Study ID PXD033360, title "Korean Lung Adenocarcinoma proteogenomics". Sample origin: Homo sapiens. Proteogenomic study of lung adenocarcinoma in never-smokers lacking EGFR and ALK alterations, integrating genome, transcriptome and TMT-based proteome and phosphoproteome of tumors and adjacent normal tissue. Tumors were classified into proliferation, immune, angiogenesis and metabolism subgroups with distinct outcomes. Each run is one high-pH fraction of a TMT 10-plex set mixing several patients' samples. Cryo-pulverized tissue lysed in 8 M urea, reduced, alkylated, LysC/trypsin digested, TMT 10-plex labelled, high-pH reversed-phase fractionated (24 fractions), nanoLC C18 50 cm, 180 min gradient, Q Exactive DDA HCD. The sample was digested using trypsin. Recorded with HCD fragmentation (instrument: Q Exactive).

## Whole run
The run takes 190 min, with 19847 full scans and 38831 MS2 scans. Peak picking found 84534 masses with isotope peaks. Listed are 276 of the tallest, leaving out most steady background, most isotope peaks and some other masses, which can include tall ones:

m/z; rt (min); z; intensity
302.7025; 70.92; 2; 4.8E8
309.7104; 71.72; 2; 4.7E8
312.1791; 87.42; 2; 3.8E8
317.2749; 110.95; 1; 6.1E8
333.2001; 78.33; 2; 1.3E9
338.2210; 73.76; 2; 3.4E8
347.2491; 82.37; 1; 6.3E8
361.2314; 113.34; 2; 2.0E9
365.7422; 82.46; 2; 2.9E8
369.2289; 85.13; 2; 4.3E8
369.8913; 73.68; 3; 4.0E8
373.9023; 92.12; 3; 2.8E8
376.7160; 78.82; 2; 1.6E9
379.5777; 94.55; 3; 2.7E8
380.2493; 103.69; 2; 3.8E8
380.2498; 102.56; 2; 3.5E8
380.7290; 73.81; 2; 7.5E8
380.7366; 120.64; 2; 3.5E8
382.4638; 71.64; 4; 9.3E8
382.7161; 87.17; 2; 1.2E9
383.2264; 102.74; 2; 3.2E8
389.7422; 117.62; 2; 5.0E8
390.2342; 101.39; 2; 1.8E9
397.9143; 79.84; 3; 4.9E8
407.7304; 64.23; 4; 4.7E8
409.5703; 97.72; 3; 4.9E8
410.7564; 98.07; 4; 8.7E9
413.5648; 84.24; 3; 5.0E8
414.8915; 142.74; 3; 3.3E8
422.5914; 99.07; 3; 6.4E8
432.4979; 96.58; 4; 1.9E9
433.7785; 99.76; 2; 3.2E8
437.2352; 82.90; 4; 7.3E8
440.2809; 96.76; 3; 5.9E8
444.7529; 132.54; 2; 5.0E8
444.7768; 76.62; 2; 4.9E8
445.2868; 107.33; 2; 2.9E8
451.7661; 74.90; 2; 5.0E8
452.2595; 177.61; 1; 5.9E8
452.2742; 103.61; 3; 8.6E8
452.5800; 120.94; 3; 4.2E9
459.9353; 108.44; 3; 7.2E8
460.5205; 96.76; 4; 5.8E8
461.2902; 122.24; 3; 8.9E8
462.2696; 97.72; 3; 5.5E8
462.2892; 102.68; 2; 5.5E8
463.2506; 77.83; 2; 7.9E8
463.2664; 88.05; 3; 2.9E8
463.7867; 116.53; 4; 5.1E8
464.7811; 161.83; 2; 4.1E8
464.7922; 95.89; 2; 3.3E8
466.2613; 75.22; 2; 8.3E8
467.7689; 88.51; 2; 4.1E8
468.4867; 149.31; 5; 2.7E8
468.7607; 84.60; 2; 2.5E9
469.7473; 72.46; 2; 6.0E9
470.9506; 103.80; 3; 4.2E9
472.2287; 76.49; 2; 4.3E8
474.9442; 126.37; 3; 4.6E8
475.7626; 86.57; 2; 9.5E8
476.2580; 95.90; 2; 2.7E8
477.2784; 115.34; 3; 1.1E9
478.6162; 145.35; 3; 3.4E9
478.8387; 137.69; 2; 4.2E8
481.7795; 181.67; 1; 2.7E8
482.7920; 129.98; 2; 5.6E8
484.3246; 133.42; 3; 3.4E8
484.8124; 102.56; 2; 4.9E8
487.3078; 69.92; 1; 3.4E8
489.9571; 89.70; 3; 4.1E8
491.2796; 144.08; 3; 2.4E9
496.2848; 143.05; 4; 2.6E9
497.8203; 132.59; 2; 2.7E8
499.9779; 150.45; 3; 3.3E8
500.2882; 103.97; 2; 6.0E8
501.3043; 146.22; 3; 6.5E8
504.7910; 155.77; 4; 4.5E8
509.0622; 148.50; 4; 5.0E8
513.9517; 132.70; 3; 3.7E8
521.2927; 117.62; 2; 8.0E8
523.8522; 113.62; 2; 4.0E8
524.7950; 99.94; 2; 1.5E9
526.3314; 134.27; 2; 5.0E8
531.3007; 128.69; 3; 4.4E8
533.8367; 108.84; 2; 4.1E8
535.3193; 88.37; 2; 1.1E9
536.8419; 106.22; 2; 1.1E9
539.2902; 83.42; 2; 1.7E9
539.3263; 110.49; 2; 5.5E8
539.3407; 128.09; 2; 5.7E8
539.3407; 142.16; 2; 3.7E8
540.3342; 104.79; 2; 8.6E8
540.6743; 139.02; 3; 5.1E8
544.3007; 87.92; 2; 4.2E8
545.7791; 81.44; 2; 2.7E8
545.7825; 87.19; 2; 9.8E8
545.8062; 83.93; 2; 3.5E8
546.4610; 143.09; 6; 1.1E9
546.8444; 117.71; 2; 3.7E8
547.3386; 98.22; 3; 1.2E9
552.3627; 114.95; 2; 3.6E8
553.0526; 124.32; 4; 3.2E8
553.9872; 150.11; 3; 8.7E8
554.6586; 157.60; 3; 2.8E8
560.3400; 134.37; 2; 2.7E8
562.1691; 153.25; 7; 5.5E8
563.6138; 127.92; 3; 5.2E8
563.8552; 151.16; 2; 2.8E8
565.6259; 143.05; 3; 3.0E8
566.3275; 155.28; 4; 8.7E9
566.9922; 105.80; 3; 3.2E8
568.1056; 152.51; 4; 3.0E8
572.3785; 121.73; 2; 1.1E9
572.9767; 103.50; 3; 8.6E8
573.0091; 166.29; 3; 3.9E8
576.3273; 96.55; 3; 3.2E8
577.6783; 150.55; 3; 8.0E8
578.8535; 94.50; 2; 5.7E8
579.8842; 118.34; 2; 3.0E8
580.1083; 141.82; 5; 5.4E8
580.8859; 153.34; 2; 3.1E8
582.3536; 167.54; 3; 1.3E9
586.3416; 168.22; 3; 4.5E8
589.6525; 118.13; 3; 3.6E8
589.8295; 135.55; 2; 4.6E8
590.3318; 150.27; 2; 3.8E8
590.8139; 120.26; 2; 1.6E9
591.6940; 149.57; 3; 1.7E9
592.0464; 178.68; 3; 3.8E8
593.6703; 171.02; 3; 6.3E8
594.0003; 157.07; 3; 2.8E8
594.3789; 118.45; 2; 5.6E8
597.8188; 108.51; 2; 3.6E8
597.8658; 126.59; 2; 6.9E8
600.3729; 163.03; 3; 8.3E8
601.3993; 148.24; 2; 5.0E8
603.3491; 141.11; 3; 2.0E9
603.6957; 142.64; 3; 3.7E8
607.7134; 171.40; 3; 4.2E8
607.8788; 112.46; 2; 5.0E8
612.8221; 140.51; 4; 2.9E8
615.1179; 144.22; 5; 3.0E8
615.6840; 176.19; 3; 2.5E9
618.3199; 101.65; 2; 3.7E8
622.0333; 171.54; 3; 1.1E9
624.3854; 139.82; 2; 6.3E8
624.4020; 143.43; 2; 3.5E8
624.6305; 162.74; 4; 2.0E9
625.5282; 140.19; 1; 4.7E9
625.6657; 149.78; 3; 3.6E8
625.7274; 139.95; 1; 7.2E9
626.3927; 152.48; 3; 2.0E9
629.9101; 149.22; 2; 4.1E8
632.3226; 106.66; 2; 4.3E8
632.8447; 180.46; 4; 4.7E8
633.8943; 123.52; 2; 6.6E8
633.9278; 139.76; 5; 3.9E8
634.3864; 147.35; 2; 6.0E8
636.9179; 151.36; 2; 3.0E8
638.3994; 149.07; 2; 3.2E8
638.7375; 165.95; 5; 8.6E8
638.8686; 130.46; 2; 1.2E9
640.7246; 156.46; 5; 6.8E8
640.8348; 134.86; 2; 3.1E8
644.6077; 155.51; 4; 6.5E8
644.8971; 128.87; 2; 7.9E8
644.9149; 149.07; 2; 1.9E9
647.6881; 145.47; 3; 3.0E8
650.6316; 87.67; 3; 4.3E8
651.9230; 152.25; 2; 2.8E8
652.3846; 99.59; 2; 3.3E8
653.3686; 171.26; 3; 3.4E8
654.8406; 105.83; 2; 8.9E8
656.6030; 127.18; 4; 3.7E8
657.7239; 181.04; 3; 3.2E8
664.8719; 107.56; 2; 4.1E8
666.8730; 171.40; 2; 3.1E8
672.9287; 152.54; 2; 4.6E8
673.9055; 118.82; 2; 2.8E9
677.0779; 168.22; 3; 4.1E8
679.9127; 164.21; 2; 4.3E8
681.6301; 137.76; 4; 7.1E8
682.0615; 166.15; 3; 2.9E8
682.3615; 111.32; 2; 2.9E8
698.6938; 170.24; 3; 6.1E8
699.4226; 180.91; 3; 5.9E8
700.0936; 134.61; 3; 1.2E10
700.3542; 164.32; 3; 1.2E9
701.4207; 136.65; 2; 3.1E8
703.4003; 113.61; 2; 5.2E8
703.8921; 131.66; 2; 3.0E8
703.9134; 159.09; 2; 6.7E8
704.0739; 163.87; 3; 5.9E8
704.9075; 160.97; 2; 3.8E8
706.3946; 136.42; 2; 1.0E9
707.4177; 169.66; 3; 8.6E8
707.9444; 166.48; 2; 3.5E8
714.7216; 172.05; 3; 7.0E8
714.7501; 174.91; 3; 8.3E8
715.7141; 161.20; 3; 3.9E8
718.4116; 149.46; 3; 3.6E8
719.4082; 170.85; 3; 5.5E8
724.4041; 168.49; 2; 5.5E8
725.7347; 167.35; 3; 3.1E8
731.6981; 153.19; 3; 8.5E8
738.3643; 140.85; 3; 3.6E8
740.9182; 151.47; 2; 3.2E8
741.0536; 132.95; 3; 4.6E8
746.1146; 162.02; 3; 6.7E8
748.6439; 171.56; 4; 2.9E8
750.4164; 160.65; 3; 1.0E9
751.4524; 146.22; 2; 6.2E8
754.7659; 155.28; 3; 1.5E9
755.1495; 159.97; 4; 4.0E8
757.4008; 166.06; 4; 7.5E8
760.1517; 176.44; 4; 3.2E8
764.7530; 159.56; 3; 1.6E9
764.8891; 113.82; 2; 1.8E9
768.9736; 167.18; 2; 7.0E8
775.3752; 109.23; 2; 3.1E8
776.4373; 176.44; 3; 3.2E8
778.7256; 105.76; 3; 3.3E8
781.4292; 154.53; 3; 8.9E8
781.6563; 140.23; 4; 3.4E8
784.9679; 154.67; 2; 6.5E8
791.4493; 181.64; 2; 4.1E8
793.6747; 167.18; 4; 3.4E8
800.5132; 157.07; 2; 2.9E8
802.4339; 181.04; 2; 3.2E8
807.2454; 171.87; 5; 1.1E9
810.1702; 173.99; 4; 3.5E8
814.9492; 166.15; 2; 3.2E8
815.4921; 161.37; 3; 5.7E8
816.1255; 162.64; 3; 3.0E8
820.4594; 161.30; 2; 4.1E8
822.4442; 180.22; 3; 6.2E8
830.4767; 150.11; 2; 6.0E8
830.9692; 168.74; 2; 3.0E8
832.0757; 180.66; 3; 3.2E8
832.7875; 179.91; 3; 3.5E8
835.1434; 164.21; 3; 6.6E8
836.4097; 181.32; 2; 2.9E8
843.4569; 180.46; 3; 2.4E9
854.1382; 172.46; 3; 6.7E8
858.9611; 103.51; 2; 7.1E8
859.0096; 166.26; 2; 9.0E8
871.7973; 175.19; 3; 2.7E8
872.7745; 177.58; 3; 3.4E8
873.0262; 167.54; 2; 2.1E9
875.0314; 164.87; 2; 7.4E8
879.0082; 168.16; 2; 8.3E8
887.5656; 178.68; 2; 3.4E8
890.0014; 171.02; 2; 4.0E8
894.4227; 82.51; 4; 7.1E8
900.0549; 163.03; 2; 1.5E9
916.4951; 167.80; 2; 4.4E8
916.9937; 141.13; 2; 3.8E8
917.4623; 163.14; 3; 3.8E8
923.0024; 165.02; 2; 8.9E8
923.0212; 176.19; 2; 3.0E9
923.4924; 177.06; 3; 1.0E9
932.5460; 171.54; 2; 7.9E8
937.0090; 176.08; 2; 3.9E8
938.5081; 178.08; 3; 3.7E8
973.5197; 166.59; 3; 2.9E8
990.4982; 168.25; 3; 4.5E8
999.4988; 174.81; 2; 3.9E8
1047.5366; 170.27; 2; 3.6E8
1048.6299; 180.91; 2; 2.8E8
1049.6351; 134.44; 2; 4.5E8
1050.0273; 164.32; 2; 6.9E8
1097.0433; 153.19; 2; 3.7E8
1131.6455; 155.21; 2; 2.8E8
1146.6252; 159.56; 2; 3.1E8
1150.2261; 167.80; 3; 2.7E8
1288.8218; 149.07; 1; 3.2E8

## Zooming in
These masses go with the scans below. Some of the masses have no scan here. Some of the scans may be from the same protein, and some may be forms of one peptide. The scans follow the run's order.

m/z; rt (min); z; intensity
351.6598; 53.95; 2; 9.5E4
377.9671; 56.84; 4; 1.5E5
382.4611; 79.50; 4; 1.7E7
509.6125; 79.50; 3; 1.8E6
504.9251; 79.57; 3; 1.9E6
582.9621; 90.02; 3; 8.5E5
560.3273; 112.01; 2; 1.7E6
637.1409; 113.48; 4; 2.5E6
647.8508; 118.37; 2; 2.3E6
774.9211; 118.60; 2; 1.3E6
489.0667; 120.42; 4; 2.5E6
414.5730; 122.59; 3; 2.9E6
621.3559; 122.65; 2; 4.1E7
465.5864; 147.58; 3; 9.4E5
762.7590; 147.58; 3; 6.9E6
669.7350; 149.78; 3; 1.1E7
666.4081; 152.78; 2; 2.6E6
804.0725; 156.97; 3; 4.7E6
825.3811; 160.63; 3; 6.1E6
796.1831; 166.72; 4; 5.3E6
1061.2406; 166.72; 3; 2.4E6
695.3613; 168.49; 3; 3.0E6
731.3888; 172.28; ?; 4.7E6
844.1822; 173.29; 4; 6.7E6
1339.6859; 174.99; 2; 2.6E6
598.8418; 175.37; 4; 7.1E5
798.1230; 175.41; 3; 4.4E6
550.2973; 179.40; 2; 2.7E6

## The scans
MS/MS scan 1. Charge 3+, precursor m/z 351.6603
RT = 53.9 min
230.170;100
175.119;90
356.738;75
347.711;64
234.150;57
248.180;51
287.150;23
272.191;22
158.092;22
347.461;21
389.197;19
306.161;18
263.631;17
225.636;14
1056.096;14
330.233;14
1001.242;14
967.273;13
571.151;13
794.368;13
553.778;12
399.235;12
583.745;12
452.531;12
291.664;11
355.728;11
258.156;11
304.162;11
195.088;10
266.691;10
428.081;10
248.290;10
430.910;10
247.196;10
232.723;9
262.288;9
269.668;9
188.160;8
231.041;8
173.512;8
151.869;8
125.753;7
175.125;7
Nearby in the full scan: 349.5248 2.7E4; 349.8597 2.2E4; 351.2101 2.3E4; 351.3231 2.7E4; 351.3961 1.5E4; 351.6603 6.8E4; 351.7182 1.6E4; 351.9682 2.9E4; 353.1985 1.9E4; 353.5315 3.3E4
Leading candidate: no reliable match

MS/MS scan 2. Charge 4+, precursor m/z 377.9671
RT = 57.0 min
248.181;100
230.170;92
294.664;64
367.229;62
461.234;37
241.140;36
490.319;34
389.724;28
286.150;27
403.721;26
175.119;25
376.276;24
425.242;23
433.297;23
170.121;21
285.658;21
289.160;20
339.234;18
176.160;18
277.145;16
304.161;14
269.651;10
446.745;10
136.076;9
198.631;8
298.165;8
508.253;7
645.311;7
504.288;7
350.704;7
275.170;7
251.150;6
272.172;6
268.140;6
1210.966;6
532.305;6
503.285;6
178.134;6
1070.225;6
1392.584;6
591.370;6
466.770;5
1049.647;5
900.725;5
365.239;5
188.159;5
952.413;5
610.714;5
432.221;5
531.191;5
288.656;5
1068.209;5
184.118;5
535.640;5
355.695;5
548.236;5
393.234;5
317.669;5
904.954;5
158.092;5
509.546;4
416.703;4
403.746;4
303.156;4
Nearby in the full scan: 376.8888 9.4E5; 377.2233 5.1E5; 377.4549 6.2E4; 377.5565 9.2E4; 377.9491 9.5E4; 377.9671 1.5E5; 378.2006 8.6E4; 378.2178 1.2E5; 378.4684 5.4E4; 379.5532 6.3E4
Leading candidate: no peptide assigned

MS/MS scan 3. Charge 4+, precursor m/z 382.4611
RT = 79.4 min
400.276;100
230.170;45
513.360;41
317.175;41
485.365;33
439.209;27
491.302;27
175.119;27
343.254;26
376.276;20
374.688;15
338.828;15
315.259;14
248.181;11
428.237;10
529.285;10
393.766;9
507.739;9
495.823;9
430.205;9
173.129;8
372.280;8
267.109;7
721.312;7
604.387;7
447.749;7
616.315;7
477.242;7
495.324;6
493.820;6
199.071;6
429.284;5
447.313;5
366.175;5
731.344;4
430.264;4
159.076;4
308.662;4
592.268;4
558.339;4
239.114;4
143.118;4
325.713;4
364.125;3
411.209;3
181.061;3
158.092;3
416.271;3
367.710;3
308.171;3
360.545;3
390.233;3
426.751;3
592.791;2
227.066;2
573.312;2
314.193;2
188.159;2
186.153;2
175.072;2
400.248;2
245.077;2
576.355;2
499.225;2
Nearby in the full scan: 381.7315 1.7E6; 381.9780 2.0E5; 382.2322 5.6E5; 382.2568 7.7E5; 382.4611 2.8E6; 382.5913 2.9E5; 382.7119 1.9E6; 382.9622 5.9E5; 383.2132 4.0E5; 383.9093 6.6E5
Leading candidate: [+229.1629]-LGIHEDSTNRR
Chance of being right: 0.99
Marked peaks:
158.092  y1-NH3
175.119  y1
227.066  internal-ED-H2O
230.170  whole tag
239.114  internal-HE-CO
245.077  internal-ED
267.109  internal-HE
308.171  y5-H2O 2+
308.662  y5-NH3 2+
314.193  y2-NH3
315.259  a1
317.175  y5 2+
325.713  b4 2+
338.828  y8 3+
343.254  b1
366.175  y6-NH3 2+
372.280  a2
374.688  y6 2+
390.233  b5 2+
400.276  b2
428.237  y3-NH3
430.205  y7-H2O 2+
439.209  y7 2+
447.749  b6 2+
485.365  a3
499.225  y8-NH3 2+
507.739  y8 2+
513.360  b3
529.285  y4-NH3
592.791  y10 2+
616.315  y5-NH3
731.344  y6-NH3

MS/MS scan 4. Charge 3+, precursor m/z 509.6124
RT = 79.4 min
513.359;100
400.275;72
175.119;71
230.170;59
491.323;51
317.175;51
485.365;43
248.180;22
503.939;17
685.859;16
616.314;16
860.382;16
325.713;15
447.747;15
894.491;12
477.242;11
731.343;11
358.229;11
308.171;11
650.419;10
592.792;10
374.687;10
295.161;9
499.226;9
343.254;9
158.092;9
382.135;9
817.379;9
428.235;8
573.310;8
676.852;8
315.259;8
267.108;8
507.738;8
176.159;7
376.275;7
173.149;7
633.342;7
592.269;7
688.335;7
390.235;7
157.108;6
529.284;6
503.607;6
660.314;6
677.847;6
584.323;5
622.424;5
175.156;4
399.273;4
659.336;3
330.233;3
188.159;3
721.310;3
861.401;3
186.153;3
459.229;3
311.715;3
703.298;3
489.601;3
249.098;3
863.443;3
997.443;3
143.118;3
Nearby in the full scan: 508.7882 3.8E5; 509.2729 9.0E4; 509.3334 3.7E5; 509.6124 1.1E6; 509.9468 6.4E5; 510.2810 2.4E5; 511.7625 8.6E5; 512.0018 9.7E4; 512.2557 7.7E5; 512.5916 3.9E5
Same neutral mass as scan 3, in a different charge state and at about the same time. Shared peaks include scan 3's b4 2+, b5 2+, b6 2+, y1, y5 2+, y6 2+, y8 2+ and y10 2+.
Leading candidate: [+229.1629]-LGIHEDSTNRR
Chance of being right: 0.99
Marked peaks:
157.108  y1-H2O
158.092  y1-NH3
175.119  y1
230.170  whole tag
249.098  internal-HE-H2O
267.108  internal-HE
308.171  y5-H2O 2+
315.259  a1
317.175  y5 2+
325.713  b4 2+
343.254  b1
374.687  y6 2+
382.135  internal-HED
390.235  b5 2+
400.275  b2
428.235  y3-NH3
447.747  b6 2+
459.229  internal-STNR
485.365  a3
499.226  y8-NH3 2+
503.607  precursor-H2O 3+
503.939  precursor-NH3 3+
507.738  y8 2+
513.359  b3
529.284  y4-NH3
592.792  y10 2+
616.314  y5-NH3
622.424  a4
633.342  y5
650.419  b4
731.343  y6-NH3
860.382  y7-NH3
894.491  b6
997.443  y8-NH3

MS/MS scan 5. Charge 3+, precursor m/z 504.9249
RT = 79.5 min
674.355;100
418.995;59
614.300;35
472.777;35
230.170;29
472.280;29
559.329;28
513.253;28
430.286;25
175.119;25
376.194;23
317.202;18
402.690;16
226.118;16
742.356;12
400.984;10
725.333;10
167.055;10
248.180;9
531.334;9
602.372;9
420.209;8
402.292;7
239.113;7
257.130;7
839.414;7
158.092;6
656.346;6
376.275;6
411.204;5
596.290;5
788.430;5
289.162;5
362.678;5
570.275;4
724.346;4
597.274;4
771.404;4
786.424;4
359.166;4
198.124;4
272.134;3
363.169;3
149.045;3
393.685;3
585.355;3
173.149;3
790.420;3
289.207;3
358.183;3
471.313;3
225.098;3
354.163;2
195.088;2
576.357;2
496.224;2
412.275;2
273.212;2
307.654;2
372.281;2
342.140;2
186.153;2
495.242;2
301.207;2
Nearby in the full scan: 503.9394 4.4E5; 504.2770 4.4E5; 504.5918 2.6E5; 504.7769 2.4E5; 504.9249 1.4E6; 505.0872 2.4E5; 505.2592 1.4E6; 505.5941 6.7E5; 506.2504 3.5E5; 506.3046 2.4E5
Leading candidate: [+229.1629]-SLEDPQTHSNR
Chance of being right: 0.99
Marked peaks:
158.092  y1-NH3
175.119  y1
198.124  internal-PQ-CO
225.098  internal-HS
226.118  internal-PQ
230.170  whole tag
239.113  internal-TH
257.130  y4 2+
272.134  y2-NH3
289.162  y2
289.207  a1
307.654  y5 2+
317.202  b1
358.183  y3-H2O
359.166  y3-NH3
362.678  y6-H2O 2+
363.169  y6-NH3 2+
376.194  y3
402.292  a2
411.204  y7-H2O 2+
412.275  b2-H2O
420.209  y7 2+
430.286  b2
495.242  y4-H2O
496.224  y4-NH3
513.253  y4
531.334  a3
559.329  b3
596.290  y5-H2O
597.274  y5-NH3
614.300  y5
656.346  b4-H2O
674.355  b4
724.346  y6-H2O
725.333  y6-NH3
742.356  y6
771.404  b5
839.414  y7

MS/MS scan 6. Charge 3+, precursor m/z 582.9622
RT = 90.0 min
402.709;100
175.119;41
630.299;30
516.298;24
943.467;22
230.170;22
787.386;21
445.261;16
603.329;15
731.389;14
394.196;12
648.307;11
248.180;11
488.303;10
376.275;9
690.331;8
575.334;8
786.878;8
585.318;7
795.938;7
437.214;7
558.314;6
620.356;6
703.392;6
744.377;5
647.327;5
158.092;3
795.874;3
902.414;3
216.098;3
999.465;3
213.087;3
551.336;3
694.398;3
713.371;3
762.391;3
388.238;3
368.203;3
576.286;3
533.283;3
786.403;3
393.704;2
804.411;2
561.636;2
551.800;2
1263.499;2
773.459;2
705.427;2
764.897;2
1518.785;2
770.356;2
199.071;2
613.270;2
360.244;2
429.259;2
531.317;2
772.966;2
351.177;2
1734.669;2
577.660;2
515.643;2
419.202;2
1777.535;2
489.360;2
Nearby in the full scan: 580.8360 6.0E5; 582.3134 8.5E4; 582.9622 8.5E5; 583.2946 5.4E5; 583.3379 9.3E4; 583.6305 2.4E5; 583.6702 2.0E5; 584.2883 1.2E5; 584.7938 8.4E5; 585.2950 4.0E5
Leading candidate: [+229.1629]-GTGASQPDPNRFDR
Chance of being right: 0.99
Marked peaks:
158.092  y1-NH3
175.119  y1
213.087  internal-PD
216.098  internal-SQ
230.170  whole tag
360.244  a2
368.203  internal-PNR
388.238  b2
393.704  y6-H2O 2+
394.196  y6-NH3 2+
402.709  y6 2+
419.202  y3-H2O
437.214  y3
445.261  b3
488.303  a4
516.298  b4
575.334  a5
576.286  y4-NH3
585.318  b5-H2O
603.329  b5
630.299  internal-PNRFD
647.327  b11-NH3 2+
690.331  y5-NH3
703.392  a6
713.371  b6-H2O
731.389  b6
786.403  y6-H2O
786.878  b13 2+
787.386  y6-NH3
804.411  y6
902.414  y7-NH3
943.467  b8
999.465  y8-NH3

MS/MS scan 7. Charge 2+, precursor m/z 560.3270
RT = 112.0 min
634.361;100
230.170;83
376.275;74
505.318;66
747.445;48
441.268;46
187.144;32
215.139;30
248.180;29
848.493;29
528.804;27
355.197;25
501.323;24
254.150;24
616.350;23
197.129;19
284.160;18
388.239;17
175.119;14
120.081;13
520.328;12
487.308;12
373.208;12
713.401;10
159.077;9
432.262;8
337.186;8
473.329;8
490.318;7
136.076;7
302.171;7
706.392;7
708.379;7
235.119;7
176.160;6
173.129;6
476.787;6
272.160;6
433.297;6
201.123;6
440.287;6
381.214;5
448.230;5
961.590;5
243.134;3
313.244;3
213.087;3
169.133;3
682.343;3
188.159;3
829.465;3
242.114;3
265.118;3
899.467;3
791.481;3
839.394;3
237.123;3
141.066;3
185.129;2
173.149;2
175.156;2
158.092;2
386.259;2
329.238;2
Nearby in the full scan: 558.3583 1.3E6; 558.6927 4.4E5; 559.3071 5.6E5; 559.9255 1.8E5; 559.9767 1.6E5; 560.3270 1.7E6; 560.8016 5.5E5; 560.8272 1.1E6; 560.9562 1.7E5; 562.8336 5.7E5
Leading candidate: ASLTLEEK[+229.1629]
Chance of being right: 0.99
Marked peaks:
141.066  b2-H2O
159.077  b2
173.129  internal-SL-CO
187.144  internal-LT-CO
197.129  internal-LT-H2O
201.123  internal-SL
215.139  internal-LT
230.170  whole tag
243.134  internal-LE
254.150  b3-H2O
272.160  b3
284.160  internal-SLT-H2O
302.171  internal-SLT
355.197  b4-H2O
373.208  b4
376.275  y1
487.308  y2-H2O
505.318  y2
616.350  y3-H2O
634.361  y3
747.445  y4
848.493  y5

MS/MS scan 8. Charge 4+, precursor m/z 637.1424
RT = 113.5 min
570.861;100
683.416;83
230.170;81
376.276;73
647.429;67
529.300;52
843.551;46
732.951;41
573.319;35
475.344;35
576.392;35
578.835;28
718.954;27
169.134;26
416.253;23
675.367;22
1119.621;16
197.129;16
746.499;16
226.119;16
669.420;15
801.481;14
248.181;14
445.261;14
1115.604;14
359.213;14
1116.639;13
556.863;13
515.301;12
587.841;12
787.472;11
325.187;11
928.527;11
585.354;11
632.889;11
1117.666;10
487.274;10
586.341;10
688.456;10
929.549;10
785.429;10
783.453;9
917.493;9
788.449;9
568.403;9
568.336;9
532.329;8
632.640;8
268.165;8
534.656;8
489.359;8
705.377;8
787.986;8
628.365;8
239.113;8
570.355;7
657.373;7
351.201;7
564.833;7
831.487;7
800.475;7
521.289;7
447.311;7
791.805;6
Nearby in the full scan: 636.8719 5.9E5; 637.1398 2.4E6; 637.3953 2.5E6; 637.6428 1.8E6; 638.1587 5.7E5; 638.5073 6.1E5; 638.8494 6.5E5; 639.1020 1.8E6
Leading candidate: [+229.1629]-SQQPLK[+229.1629]PQVHTPVATVK[+229.1629]
Chance of being right: 0.99
Marked peaks:
169.134  internal-PV-CO
197.129  internal-PV
226.119  internal-QP
230.170  whole tag
239.113  internal-HT
268.165  internal-PVA
325.187  internal-PQV
376.276  y1
445.261  b2
475.344  y2
532.329  y8-H2O 2+
534.656  b10 3+
568.336  b11 3+
568.403  internal-PLK[+229.1629]
570.861  b6 2+
573.319  b3
576.392  y3
632.640  precursor-H2O 4+
632.889  precursor-NH3 4+
647.429  y4
683.416  b8 2+
732.951  b9 2+
746.499  y5
783.453  b5
801.481  b10 2+
843.551  y6

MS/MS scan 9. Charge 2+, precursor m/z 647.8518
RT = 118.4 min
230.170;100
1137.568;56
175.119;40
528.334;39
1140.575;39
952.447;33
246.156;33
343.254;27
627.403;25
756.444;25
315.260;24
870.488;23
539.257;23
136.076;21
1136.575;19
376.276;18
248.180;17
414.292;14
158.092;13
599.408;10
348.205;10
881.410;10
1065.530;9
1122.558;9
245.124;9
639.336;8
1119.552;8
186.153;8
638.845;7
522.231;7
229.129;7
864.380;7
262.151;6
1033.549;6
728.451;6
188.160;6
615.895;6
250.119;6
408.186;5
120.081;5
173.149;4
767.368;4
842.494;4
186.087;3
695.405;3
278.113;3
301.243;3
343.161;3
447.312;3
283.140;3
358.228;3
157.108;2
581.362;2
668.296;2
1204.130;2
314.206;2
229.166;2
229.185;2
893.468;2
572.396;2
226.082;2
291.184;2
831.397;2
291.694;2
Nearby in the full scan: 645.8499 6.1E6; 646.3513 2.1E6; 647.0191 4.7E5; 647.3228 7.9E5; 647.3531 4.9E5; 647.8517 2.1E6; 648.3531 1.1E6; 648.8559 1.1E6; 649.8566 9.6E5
Leading candidate: [+229.1629]-LANVENYSR
Chance of being right: 0.99
Marked peaks:
136.076  imm Y
157.108  y1-H2O
158.092  y1-NH3
175.119  y1
186.087  internal-AN
230.170  whole tag
245.124  y2-NH3
250.119  internal-NY-CO
262.151  y2
278.113  internal-NY
315.260  a1
343.161  internal-NVE
343.254  b1
408.186  y3-NH3
414.292  b2
522.231  y4-NH3
528.334  b3
539.257  y4
599.408  a4
627.403  b4
638.845  precursor-H2O 2+
639.336  precursor-NH3 2+
668.296  y5
728.451  a5
756.444  b5
767.368  y6
842.494  a6
864.380  y7-NH3
870.488  b6
881.410  y7
952.447  y8
1033.549  b7

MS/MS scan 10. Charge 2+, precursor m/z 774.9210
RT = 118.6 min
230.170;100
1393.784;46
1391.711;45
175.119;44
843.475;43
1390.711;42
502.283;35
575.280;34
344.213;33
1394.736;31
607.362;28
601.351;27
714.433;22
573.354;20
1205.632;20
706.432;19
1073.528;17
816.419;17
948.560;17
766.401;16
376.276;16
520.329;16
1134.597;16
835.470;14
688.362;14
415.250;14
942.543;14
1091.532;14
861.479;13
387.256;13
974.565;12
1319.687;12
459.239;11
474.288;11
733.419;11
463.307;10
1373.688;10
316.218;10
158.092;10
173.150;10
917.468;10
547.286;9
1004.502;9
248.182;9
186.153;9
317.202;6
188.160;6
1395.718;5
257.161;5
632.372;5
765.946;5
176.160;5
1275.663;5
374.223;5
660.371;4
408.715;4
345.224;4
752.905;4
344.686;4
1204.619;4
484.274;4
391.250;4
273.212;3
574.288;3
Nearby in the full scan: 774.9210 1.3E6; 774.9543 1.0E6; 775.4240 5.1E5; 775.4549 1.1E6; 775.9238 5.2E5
Leading candidate: [+229.1629]-NAC[+57.0215]LQTSSLAVR
Chance of being right: 0.99
Marked peaks:
158.092  y1-NH3
175.119  y1
230.170  whole tag
257.161  y2-NH3
316.218  a1
344.213  b1
345.224  y3
387.256  a2
415.250  b2
547.286  a3
575.280  b3
632.372  y6
660.371  a4
688.362  b4
733.419  y7
766.401  precursor-NH3 2+
816.419  b5
843.475  y8-H2O
861.479  y8
917.468  b6
974.565  y9
1004.502  b7
1073.528  b8-H2O
1091.532  b8
1134.597  y10
1204.619  b9
1205.632  y11
1275.663  b10
Probable co-eluting peptide: [+229.1629]-SGQVLEVSGSK[+229.1629], 2+, precursor 774.96. Ions: b2 374.223, y1 376.276, y2 463.307, b3 502.283, y3 520.329, b4 601.351, y4 607.362, y5 706.432, b5 714.433, y6 835.470, b7 942.543, y7 948.560

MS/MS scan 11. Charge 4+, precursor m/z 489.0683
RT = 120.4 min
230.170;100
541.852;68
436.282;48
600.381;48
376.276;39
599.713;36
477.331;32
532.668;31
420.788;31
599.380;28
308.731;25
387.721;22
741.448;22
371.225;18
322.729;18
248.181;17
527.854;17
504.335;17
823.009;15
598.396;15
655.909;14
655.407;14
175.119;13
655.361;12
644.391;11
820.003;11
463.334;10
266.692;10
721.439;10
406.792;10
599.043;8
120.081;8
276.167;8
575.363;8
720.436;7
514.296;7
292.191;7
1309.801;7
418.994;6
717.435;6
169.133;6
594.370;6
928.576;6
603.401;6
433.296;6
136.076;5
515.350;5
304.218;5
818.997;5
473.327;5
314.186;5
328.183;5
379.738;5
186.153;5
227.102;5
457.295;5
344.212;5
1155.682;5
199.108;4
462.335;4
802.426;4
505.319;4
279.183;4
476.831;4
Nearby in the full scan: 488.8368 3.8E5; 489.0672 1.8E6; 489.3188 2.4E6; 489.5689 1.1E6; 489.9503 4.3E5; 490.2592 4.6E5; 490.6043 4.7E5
Leading candidate: [+229.1629]-GK[+229.1629]PVLELPERK[+229.1629]
Chance of being right: 0.99
Marked peaks:
230.170  whole tag
266.692  y2 2+
322.729  b2 2+
371.225  y4-NH3 2+
376.276  y1
379.738  y4 2+
420.788  b4 2+
436.282  y5 2+
477.331  b5 2+
515.350  y2-NH3
541.852  b6 2+
598.396  b7 2+
644.391  y3-NH3
655.407  y9 2+
655.909  y9 2+ isotope
741.448  y4-NH3
1309.801  y9

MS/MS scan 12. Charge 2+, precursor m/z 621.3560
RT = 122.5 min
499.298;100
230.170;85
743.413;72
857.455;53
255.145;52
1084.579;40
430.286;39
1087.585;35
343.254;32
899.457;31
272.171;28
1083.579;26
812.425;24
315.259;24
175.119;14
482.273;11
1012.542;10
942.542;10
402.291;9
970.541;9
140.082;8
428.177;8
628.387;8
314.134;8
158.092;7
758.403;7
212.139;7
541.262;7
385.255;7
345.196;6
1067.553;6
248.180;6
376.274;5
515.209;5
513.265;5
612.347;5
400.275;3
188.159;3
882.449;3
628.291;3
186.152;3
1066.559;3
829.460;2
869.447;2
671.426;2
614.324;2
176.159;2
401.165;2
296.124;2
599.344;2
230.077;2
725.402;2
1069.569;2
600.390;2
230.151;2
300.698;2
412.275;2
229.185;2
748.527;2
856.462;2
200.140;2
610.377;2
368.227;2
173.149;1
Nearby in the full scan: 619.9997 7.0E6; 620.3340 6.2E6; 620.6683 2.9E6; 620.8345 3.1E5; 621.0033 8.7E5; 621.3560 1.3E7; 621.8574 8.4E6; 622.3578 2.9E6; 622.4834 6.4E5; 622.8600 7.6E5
Leading candidate: [+229.1629]-LSPTDNLPR
Chance of being right: 0.99
Marked peaks:
158.092  y1-NH3
175.119  y1
230.077  internal-DN
230.170  whole tag
255.145  y2-NH3
272.171  y2
296.124  internal-PTD-H2O
314.134  internal-PTD
315.259  a1
343.254  b1
368.227  y3-NH3
385.255  y3
401.165  internal-SPTD
402.291  a2
412.275  b2-H2O
428.177  internal-PTDN
430.286  b2
482.273  y4-NH3
499.298  y4
541.262  internal-PTDNL
600.390  a4
610.377  b4-H2O
612.347  precursor-H2O 2+
614.324  y5
628.387  b4
725.402  b5-H2O
743.413  b5
812.425  y7
829.460  a6
857.455  b6
899.457  y8
942.542  a7
970.541  b7

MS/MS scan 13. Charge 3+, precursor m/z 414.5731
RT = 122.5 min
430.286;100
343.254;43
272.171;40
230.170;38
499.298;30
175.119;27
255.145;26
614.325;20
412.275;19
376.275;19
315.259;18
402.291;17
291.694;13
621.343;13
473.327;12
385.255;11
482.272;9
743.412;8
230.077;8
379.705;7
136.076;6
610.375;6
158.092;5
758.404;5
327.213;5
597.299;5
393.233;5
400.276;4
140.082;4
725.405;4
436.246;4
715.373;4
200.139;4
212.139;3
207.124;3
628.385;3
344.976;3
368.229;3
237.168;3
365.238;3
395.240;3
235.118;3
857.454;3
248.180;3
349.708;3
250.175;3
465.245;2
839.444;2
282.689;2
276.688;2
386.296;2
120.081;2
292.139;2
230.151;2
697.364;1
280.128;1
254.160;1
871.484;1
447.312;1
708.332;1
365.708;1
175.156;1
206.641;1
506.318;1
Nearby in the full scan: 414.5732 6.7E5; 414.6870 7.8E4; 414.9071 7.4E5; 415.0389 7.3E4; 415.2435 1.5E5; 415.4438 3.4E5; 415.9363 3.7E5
Same neutral mass as scan 12, in a different charge state and at about the same time. The peaks in common include that scan's b4, b5, b6, y1, y2, y3, y4 and y5.
Leading candidate: [+229.1629]-LSPTDNLPR
Chance of being right: 0.99
Marked peaks:
158.092  y1-NH3
175.119  y1
230.077  internal-DN
230.170  whole tag
254.160  y2-H2O
255.145  y2-NH3
272.171  y2
315.259  a1
343.254  b1
368.229  y3-NH3
385.255  y3
402.291  a2
412.275  b2-H2O
430.286  b2
482.272  y4-NH3
499.298  y4
597.299  y5-NH3
610.375  b4-H2O
614.325  y5
628.385  b4
697.364  y6-H2O
715.373  y6
725.405  b5-H2O
743.412  b5
839.444  b6-H2O
857.454  b6

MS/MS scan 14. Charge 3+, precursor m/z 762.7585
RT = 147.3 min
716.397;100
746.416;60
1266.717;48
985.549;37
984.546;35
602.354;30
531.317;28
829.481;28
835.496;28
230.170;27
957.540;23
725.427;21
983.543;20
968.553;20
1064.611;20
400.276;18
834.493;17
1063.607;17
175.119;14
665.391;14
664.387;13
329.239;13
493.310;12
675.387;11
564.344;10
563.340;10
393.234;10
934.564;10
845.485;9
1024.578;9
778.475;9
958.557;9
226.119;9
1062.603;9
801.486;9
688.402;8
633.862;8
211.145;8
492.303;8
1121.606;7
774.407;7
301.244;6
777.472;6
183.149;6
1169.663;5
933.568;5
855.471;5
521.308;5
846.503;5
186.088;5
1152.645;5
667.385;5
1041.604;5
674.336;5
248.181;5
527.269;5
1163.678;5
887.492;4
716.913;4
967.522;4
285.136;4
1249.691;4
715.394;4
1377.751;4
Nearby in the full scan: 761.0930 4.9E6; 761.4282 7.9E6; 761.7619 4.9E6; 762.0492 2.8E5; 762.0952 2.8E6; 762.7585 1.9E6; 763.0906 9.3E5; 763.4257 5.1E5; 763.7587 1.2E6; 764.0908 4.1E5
Leading candidate: unassigned

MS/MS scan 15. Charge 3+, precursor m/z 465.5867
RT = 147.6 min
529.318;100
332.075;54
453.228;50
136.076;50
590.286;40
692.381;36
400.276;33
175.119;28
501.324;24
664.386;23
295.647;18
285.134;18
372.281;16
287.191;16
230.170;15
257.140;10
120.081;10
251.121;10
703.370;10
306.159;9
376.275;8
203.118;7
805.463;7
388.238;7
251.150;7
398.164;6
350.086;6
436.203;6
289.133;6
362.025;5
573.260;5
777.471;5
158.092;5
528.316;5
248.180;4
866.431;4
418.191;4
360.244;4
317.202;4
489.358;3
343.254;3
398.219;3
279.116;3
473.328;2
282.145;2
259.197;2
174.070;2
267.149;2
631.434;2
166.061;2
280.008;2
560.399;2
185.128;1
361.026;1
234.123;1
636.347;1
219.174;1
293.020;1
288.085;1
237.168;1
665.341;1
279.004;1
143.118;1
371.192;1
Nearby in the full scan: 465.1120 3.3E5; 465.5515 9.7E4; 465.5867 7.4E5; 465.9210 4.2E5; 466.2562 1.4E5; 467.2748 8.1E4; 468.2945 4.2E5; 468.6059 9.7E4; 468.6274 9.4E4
Leading candidate: [+229.1629]-GLEYLHFMR
Chance of being right: 0.99
Marked peaks:
120.081  imm F
136.076  imm Y
158.092  y1-NH3
175.119  y1
230.170  whole tag
251.121  internal-FM-CO
251.150  internal-LH
257.140  internal-HF-CO
259.197  a1
279.116  internal-FM
285.134  internal-HF
287.191  b1
289.133  y2-NH3
295.647  y4 2+
306.159  y2
372.281  a2
398.219  internal-LHF
400.276  b2
436.203  y3-NH3
453.228  y3
501.324  a3
529.318  b3
573.260  y4-NH3
590.286  y4
664.386  a4
692.381  b4
703.370  y5
777.471  a5
805.463  b5
866.431  y6

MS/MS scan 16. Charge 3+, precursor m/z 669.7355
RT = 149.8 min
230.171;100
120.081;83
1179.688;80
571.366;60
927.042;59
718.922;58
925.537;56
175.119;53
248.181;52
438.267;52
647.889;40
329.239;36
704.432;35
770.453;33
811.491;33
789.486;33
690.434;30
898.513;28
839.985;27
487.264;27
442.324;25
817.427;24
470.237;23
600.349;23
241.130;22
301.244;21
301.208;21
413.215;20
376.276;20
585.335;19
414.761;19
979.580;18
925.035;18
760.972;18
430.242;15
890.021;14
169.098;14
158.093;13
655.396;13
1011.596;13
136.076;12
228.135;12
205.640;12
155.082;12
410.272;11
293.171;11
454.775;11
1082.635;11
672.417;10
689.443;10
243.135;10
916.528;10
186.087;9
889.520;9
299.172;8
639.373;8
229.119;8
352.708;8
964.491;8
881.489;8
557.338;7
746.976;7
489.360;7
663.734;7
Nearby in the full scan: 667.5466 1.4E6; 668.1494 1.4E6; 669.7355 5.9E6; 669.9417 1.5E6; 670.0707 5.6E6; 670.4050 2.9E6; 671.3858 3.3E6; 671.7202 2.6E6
Leading candidate: [+229.1629]-VLETRPALQGLLGPGTR
Chance of being right: 0.99
Marked peaks:
155.082  internal-GP
158.093  y1-NH3
169.098  internal-PA
175.119  y1
186.087  internal-QG
230.171  whole tag
243.135  internal-LE
299.172  internal-LQG
301.244  a1
329.239  b1
413.215  y4-NH3
414.761  b5 2+
430.242  y4
442.324  b2
454.775  b6-NH3 2+
470.237  y5-NH3
487.264  y5
571.366  b3
600.349  y6
639.373  b10-NH3 2+
647.889  b10 2+
663.734  precursor-H2O 3+
672.417  b4
704.432  b11 2+
718.922  y14 2+
760.972  b12 2+
770.453  y8
789.486  b13 2+
811.491  b5-NH3
839.985  y16 2+
881.489  y9-NH3
898.513  y9
979.580  b7-NH3
1011.596  y10
1082.635  y11
1179.688  y12

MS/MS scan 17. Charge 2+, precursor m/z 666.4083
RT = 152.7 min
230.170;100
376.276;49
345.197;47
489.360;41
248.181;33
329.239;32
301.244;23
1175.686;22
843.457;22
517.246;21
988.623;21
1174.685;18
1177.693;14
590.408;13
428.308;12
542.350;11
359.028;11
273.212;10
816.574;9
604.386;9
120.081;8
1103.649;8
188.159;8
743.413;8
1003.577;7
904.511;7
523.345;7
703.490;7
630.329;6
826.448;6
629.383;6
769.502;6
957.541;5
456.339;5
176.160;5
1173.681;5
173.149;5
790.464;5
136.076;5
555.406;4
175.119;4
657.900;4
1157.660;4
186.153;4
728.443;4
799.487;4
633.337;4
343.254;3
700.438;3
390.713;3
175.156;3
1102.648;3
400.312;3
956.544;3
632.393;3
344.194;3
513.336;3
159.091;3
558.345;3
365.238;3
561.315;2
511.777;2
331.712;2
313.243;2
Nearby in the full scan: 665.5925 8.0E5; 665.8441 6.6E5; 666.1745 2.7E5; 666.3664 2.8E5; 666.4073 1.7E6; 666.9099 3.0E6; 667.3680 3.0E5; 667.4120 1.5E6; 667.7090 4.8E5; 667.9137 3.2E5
Leading candidate: [+229.1629]-VVNWDIK[+229.1629]
Chance of being right: 0.99
Marked peaks:
159.091  imm W
230.170  whole tag
301.244  a1
329.239  b1
376.276  y1
400.312  a2
428.308  b2
489.360  y2
542.350  b3
604.386  y3
657.900  precursor-NH3 2+
790.464  y4
843.457  b5
904.511  y5
956.544  b6
1003.577  y6

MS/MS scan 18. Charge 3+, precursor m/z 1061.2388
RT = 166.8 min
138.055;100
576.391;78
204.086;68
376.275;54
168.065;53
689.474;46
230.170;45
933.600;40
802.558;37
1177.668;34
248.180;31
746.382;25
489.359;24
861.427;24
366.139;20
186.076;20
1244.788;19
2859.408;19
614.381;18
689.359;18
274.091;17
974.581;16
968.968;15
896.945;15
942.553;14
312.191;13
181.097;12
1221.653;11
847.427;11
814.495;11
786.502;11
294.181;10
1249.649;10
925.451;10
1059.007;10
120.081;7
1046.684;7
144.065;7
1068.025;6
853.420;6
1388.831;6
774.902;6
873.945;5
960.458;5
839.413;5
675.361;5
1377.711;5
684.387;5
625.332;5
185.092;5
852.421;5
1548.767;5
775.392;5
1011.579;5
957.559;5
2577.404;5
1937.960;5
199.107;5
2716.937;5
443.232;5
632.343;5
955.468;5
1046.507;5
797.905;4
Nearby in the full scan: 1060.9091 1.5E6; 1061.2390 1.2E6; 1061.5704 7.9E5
Leading candidate: [+229.1629]-RVESIQC[+57.0215]FQNTEAGSPTIMLLSLK[+229.1629] isolated at M+1
Chance of being right: 0.99
Marked peaks:
120.081  imm F
181.097  internal-PT-H2O
185.092  internal-SP
199.107  internal-PT
230.170  whole tag
294.181  internal-PTI-H2O
312.191  internal-PTI
376.275  y1
443.232  internal-PTIM
489.359  y2
576.391  y3
614.381  b3
625.332  b8 2+
684.387  b4-NH3
689.359  b9 2+
689.474  y4
746.382  b10 2+
786.502  a5
802.558  y5
814.495  b5
852.421  b12-H2O 2+
861.427  b12 2+
896.945  b13 2+
925.451  b14 2+
933.600  y6
942.553  b6
960.458  b15-NH3 2+
968.968  b15 2+
1046.684  y7
1059.007  b17-H2O 2+
1068.025  b17 2+
1221.653  a8
1244.788  y9
1249.649  b8
1377.711  b9
1388.831  y11

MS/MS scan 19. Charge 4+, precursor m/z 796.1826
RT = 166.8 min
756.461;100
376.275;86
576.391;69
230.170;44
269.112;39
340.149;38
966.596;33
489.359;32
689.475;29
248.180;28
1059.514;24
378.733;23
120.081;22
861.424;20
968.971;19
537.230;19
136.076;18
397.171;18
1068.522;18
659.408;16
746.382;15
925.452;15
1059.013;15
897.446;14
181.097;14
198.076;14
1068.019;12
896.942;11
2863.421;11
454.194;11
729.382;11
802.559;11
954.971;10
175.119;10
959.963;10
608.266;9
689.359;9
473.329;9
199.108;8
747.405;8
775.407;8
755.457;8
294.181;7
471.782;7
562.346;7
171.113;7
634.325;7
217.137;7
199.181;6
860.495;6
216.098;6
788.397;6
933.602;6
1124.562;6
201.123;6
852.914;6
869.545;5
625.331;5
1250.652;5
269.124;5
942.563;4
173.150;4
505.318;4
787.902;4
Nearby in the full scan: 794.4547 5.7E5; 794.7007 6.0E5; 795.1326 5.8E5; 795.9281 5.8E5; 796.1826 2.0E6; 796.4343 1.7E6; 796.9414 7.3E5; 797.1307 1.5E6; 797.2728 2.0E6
Leading candidate: [+229.1629]-RVESIQC[+57.0215]FQNTEAGSPTIMLLSLK[+229.1629] isolated at M+1
Chance of being right: 0.99
Marked peaks:
120.081  imm F
171.113  internal-PT-CO
181.097  internal-PT-H2O
199.108  internal-PT
201.123  internal-SI
216.098  internal-NT
230.170  whole tag
376.275  y1
471.782  b6 2+
489.359  y2
576.391  y3
625.331  b8 2+
689.359  b9 2+
689.475  y4
746.382  b10 2+
787.902  b11-H2O 2+
788.397  b11-NH3 2+
802.559  y5
852.914  b12-NH3 2+
861.424  b12 2+
896.942  b13 2+
897.446  b13 2+ isotope
925.452  b14 2+
933.602  y6
942.563  b6
959.963  b15-H2O 2+
968.971  b15 2+
1059.013  b17-H2O 2+
1059.514  b17-NH3 2+
1068.019  b17 2+
1068.522  b17 2+ isotope
1124.562  b18 2+

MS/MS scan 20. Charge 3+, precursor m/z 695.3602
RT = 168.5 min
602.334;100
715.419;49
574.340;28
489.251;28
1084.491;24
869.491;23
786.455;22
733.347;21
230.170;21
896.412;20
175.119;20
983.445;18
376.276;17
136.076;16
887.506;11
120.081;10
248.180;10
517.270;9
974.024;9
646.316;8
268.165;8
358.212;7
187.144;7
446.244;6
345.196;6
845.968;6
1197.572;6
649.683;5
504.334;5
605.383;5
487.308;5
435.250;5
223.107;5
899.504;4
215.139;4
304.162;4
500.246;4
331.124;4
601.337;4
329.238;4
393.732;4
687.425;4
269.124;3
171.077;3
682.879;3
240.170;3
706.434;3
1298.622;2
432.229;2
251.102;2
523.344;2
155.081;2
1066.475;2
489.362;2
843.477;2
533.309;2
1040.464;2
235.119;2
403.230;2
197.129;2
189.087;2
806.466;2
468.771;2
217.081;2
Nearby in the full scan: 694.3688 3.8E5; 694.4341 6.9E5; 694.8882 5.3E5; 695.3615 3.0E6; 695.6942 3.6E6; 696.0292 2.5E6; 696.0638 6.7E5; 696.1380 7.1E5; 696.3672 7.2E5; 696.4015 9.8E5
Leading candidate: [+229.1629]-DSGIIATLTSYSENVER
Chance of being right: 0.99
Marked peaks:
136.076  imm Y
171.077  internal-TS-H2O
175.119  y1
187.144  internal-TL-CO
189.087  internal-TS
197.129  internal-TL-H2O
215.139  internal-TL
217.081  internal-SE
223.107  internal-SY-CO
230.170  whole tag
251.102  internal-SY
304.162  y2
331.124  internal-SEN
345.196  b1
403.230  y3
432.229  b2
489.251  b3
500.246  y4-NH3
517.270  y4
574.340  a4
602.334  b4
646.316  y5
687.425  a5
715.419  b5
733.347  y6
786.455  b6
869.491  b7-H2O
887.506  b7
896.412  y7
983.445  y8
1066.475  y9-H2O
1084.491  y9
1197.572  y10
1298.622  y11

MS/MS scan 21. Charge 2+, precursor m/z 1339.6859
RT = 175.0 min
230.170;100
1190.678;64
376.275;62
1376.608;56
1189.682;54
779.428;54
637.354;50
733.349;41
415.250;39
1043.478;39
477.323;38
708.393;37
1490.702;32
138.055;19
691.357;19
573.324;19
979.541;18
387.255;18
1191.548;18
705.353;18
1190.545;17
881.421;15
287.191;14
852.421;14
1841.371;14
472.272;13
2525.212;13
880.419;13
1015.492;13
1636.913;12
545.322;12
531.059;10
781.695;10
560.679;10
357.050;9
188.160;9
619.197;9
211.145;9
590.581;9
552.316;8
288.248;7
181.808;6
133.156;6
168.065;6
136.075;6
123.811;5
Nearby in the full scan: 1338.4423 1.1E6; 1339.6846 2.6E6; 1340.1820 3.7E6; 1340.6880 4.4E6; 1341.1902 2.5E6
Leading candidate: [+229.1629]-GQGTC[+57.0215]FYFGELPLSLAAC[+57.0215]TK[+229.1629]
Chance of being right: 0.99
Marked peaks:
136.075  imm Y
211.145  internal-LP
230.170  whole tag
287.191  b1
376.275  y1
387.255  a2
415.250  b2
472.272  b3
477.323  y2
545.322  a4
573.324  b4
637.354  y3
691.357  y4-NH3
705.353  a5
708.393  y4
733.349  b5
779.428  y5
852.421  a6
880.419  b6
979.541  y7
1015.492  a7
1043.478  b7
1189.682  y9
1190.545  b8
1190.678  y9 isotope
1191.548  b8 isotope
1376.608  b10

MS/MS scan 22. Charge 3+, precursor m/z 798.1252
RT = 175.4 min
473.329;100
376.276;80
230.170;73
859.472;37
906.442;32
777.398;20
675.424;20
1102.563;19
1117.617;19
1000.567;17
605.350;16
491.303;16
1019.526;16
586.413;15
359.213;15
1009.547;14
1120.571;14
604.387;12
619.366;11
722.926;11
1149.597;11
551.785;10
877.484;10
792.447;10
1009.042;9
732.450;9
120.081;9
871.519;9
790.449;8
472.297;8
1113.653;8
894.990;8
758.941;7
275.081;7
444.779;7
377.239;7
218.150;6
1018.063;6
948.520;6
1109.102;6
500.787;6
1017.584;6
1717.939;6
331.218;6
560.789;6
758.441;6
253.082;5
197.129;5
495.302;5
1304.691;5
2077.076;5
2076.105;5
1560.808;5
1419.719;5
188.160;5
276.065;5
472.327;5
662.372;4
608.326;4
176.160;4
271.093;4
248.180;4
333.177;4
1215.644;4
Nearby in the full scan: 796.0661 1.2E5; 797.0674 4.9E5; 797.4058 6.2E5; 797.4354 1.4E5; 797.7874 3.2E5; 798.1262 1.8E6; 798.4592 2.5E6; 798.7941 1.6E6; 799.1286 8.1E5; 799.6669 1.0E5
Leading candidate: [+229.1629]-EIFLRELISNASDALDK[+229.1629]
Chance of being right: 0.90
Marked peaks:
120.081  imm F
230.170  whole tag
331.218  a1
359.213  b1
376.276  y1
444.779  b5 2+
472.297  b2
491.303  y2
500.787  b6-NH3 2+
604.387  y3
619.366  b3
675.424  y4
722.926  b10 2+
732.450  b4
758.441  b11 2+
758.941  b11 2+ isotope
790.449  y5
792.447  precursor-NH3 3+
859.472  b13 2+
871.519  b5-NH3
877.484  y6
894.990  b14 2+
948.520  y7
1000.567  b6-NH3
1009.042  b16 2+
1009.547  b16 2+ isotope
1113.653  b7-NH3
1149.597  y9
1717.939  b13

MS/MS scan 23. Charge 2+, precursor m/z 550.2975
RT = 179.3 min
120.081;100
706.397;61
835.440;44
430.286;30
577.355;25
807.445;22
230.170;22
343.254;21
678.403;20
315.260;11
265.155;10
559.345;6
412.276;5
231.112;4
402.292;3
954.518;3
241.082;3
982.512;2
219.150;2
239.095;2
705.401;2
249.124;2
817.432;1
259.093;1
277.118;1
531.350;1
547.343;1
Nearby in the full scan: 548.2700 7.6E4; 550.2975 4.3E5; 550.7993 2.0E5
Leading candidate: [+229.1629]-ISFEEFV
Chance of being right: 0.99
Marked peaks:
120.081  imm F
230.170  whole tag
241.082  internal-EE-H2O
249.124  internal-FE-CO
259.093  internal-EE
265.155  y2
277.118  internal-FE
315.260  a1
343.254  b1
402.292  a2
412.276  b2-H2O
430.286  b2
559.345  b3-H2O
577.355  b3
678.403  a4
706.397  b4
807.445  a5
817.432  b5-H2O
835.440  b5
954.518  a6
982.512  b6

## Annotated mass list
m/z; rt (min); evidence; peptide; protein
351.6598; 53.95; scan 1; no label; -
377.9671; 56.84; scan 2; no label; -
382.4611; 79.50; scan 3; [+229.1629]-LGIHEDSTNRR; HSP90AB1
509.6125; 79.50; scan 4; [+229.1629]-LGIHEDSTNRR; HSP90AB1
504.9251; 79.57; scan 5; [+229.1629]-SLEDPQTHSNR; HSP90AB1
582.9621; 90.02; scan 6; [+229.1629]-GTGASQPDPNRFDR; TRPV2
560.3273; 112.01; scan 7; ASLTLEEK[+229.1629]; SCYL2
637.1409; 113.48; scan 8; [+229.1629]-SQQPLK[+229.1629]PQVHTPVATVK[+229.1629]; SCYL2
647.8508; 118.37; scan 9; [+229.1629]-LANVENYSR; NBEAL1
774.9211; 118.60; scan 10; [+229.1629]-NAC[+57.0215]LQTSSLAVR; SCYL2
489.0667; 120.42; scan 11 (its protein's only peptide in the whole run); [+229.1629]-GK[+229.1629]PVLELPERK[+229.1629]; HLTF (rests on one peptide)
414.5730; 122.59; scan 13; [+229.1629]-LSPTDNLPR; CNP
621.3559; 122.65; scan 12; [+229.1629]-LSPTDNLPR; CNP
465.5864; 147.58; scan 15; [+229.1629]-GLEYLHFMR; STK3 (or a close relative)
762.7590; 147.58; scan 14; no label; -
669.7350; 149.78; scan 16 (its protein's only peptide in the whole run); [+229.1629]-VLETRPALQGLLGPGTR; PEX6 (rests on one peptide)
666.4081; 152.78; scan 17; [+229.1629]-VVNWDIK[+229.1629]; NBEAL1
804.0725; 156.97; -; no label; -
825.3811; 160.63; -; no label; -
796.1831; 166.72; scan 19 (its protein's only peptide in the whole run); [+229.1629]-RVESIQC[+57.0215]FQNTEAGSPTIMLLSLK[+229.1629] isolated at M+1; HLTF (rests on one peptide)
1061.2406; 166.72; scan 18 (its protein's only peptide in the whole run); [+229.1629]-RVESIQC[+57.0215]FQNTEAGSPTIMLLSLK[+229.1629] isolated at M+1; HLTF (rests on one peptide)
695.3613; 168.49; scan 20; [+229.1629]-DSGIIATLTSYSENVER; TANC2
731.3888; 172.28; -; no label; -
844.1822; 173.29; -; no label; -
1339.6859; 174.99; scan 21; [+229.1629]-GQGTC[+57.0215]FYFGELPLSLAAC[+57.0215]TK[+229.1629]; TRPV2
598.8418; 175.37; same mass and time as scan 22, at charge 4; [+229.1629]-EIFLRELISNASDALDK[+229.1629]; HSP90AB1 (or a close relative)
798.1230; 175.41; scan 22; [+229.1629]-EIFLRELISNASDALDK[+229.1629]; HSP90AB1 (or a close relative)
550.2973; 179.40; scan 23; [+229.1629]-ISFEEFV; PLS1

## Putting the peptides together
- Scans 3, 4, 5 and 22: 3 peptides of Heat shock protein HSP 90-beta (HSP90AB1, P08238). These scans cover residues 37-53, 439-449 and 669-679 of its 724 residues. 1 of the peptides could also come from a close relative.
- Scans 6 and 21: 2 peptides of Transient receptor potential cation channel subfamily V member 2 (TRPV2, Q9Y5S1). These scans cover residues 63-76 and 201-220 of its 764 residues.
- Scans 7, 8 and 10: 3 peptides of SCY1-like protein 2 (SCYL2, Q6P3W7). These scans cover residues 494-505, 676-683 and 698-714 of its 929 residues.
- Scans 9 and 17: 2 peptides of Neurobeachin-like protein 1 (NBEAL1, Q6ZS30). These scans cover residues 859-865 and 1801-1809 of its 2694 residues.
- Scans 11, 18 and 19: 2 peptides of Helicase-like transcription factor (HLTF, Q14527). These scans cover residues 652-662 and 890-913 of its 1009 residues.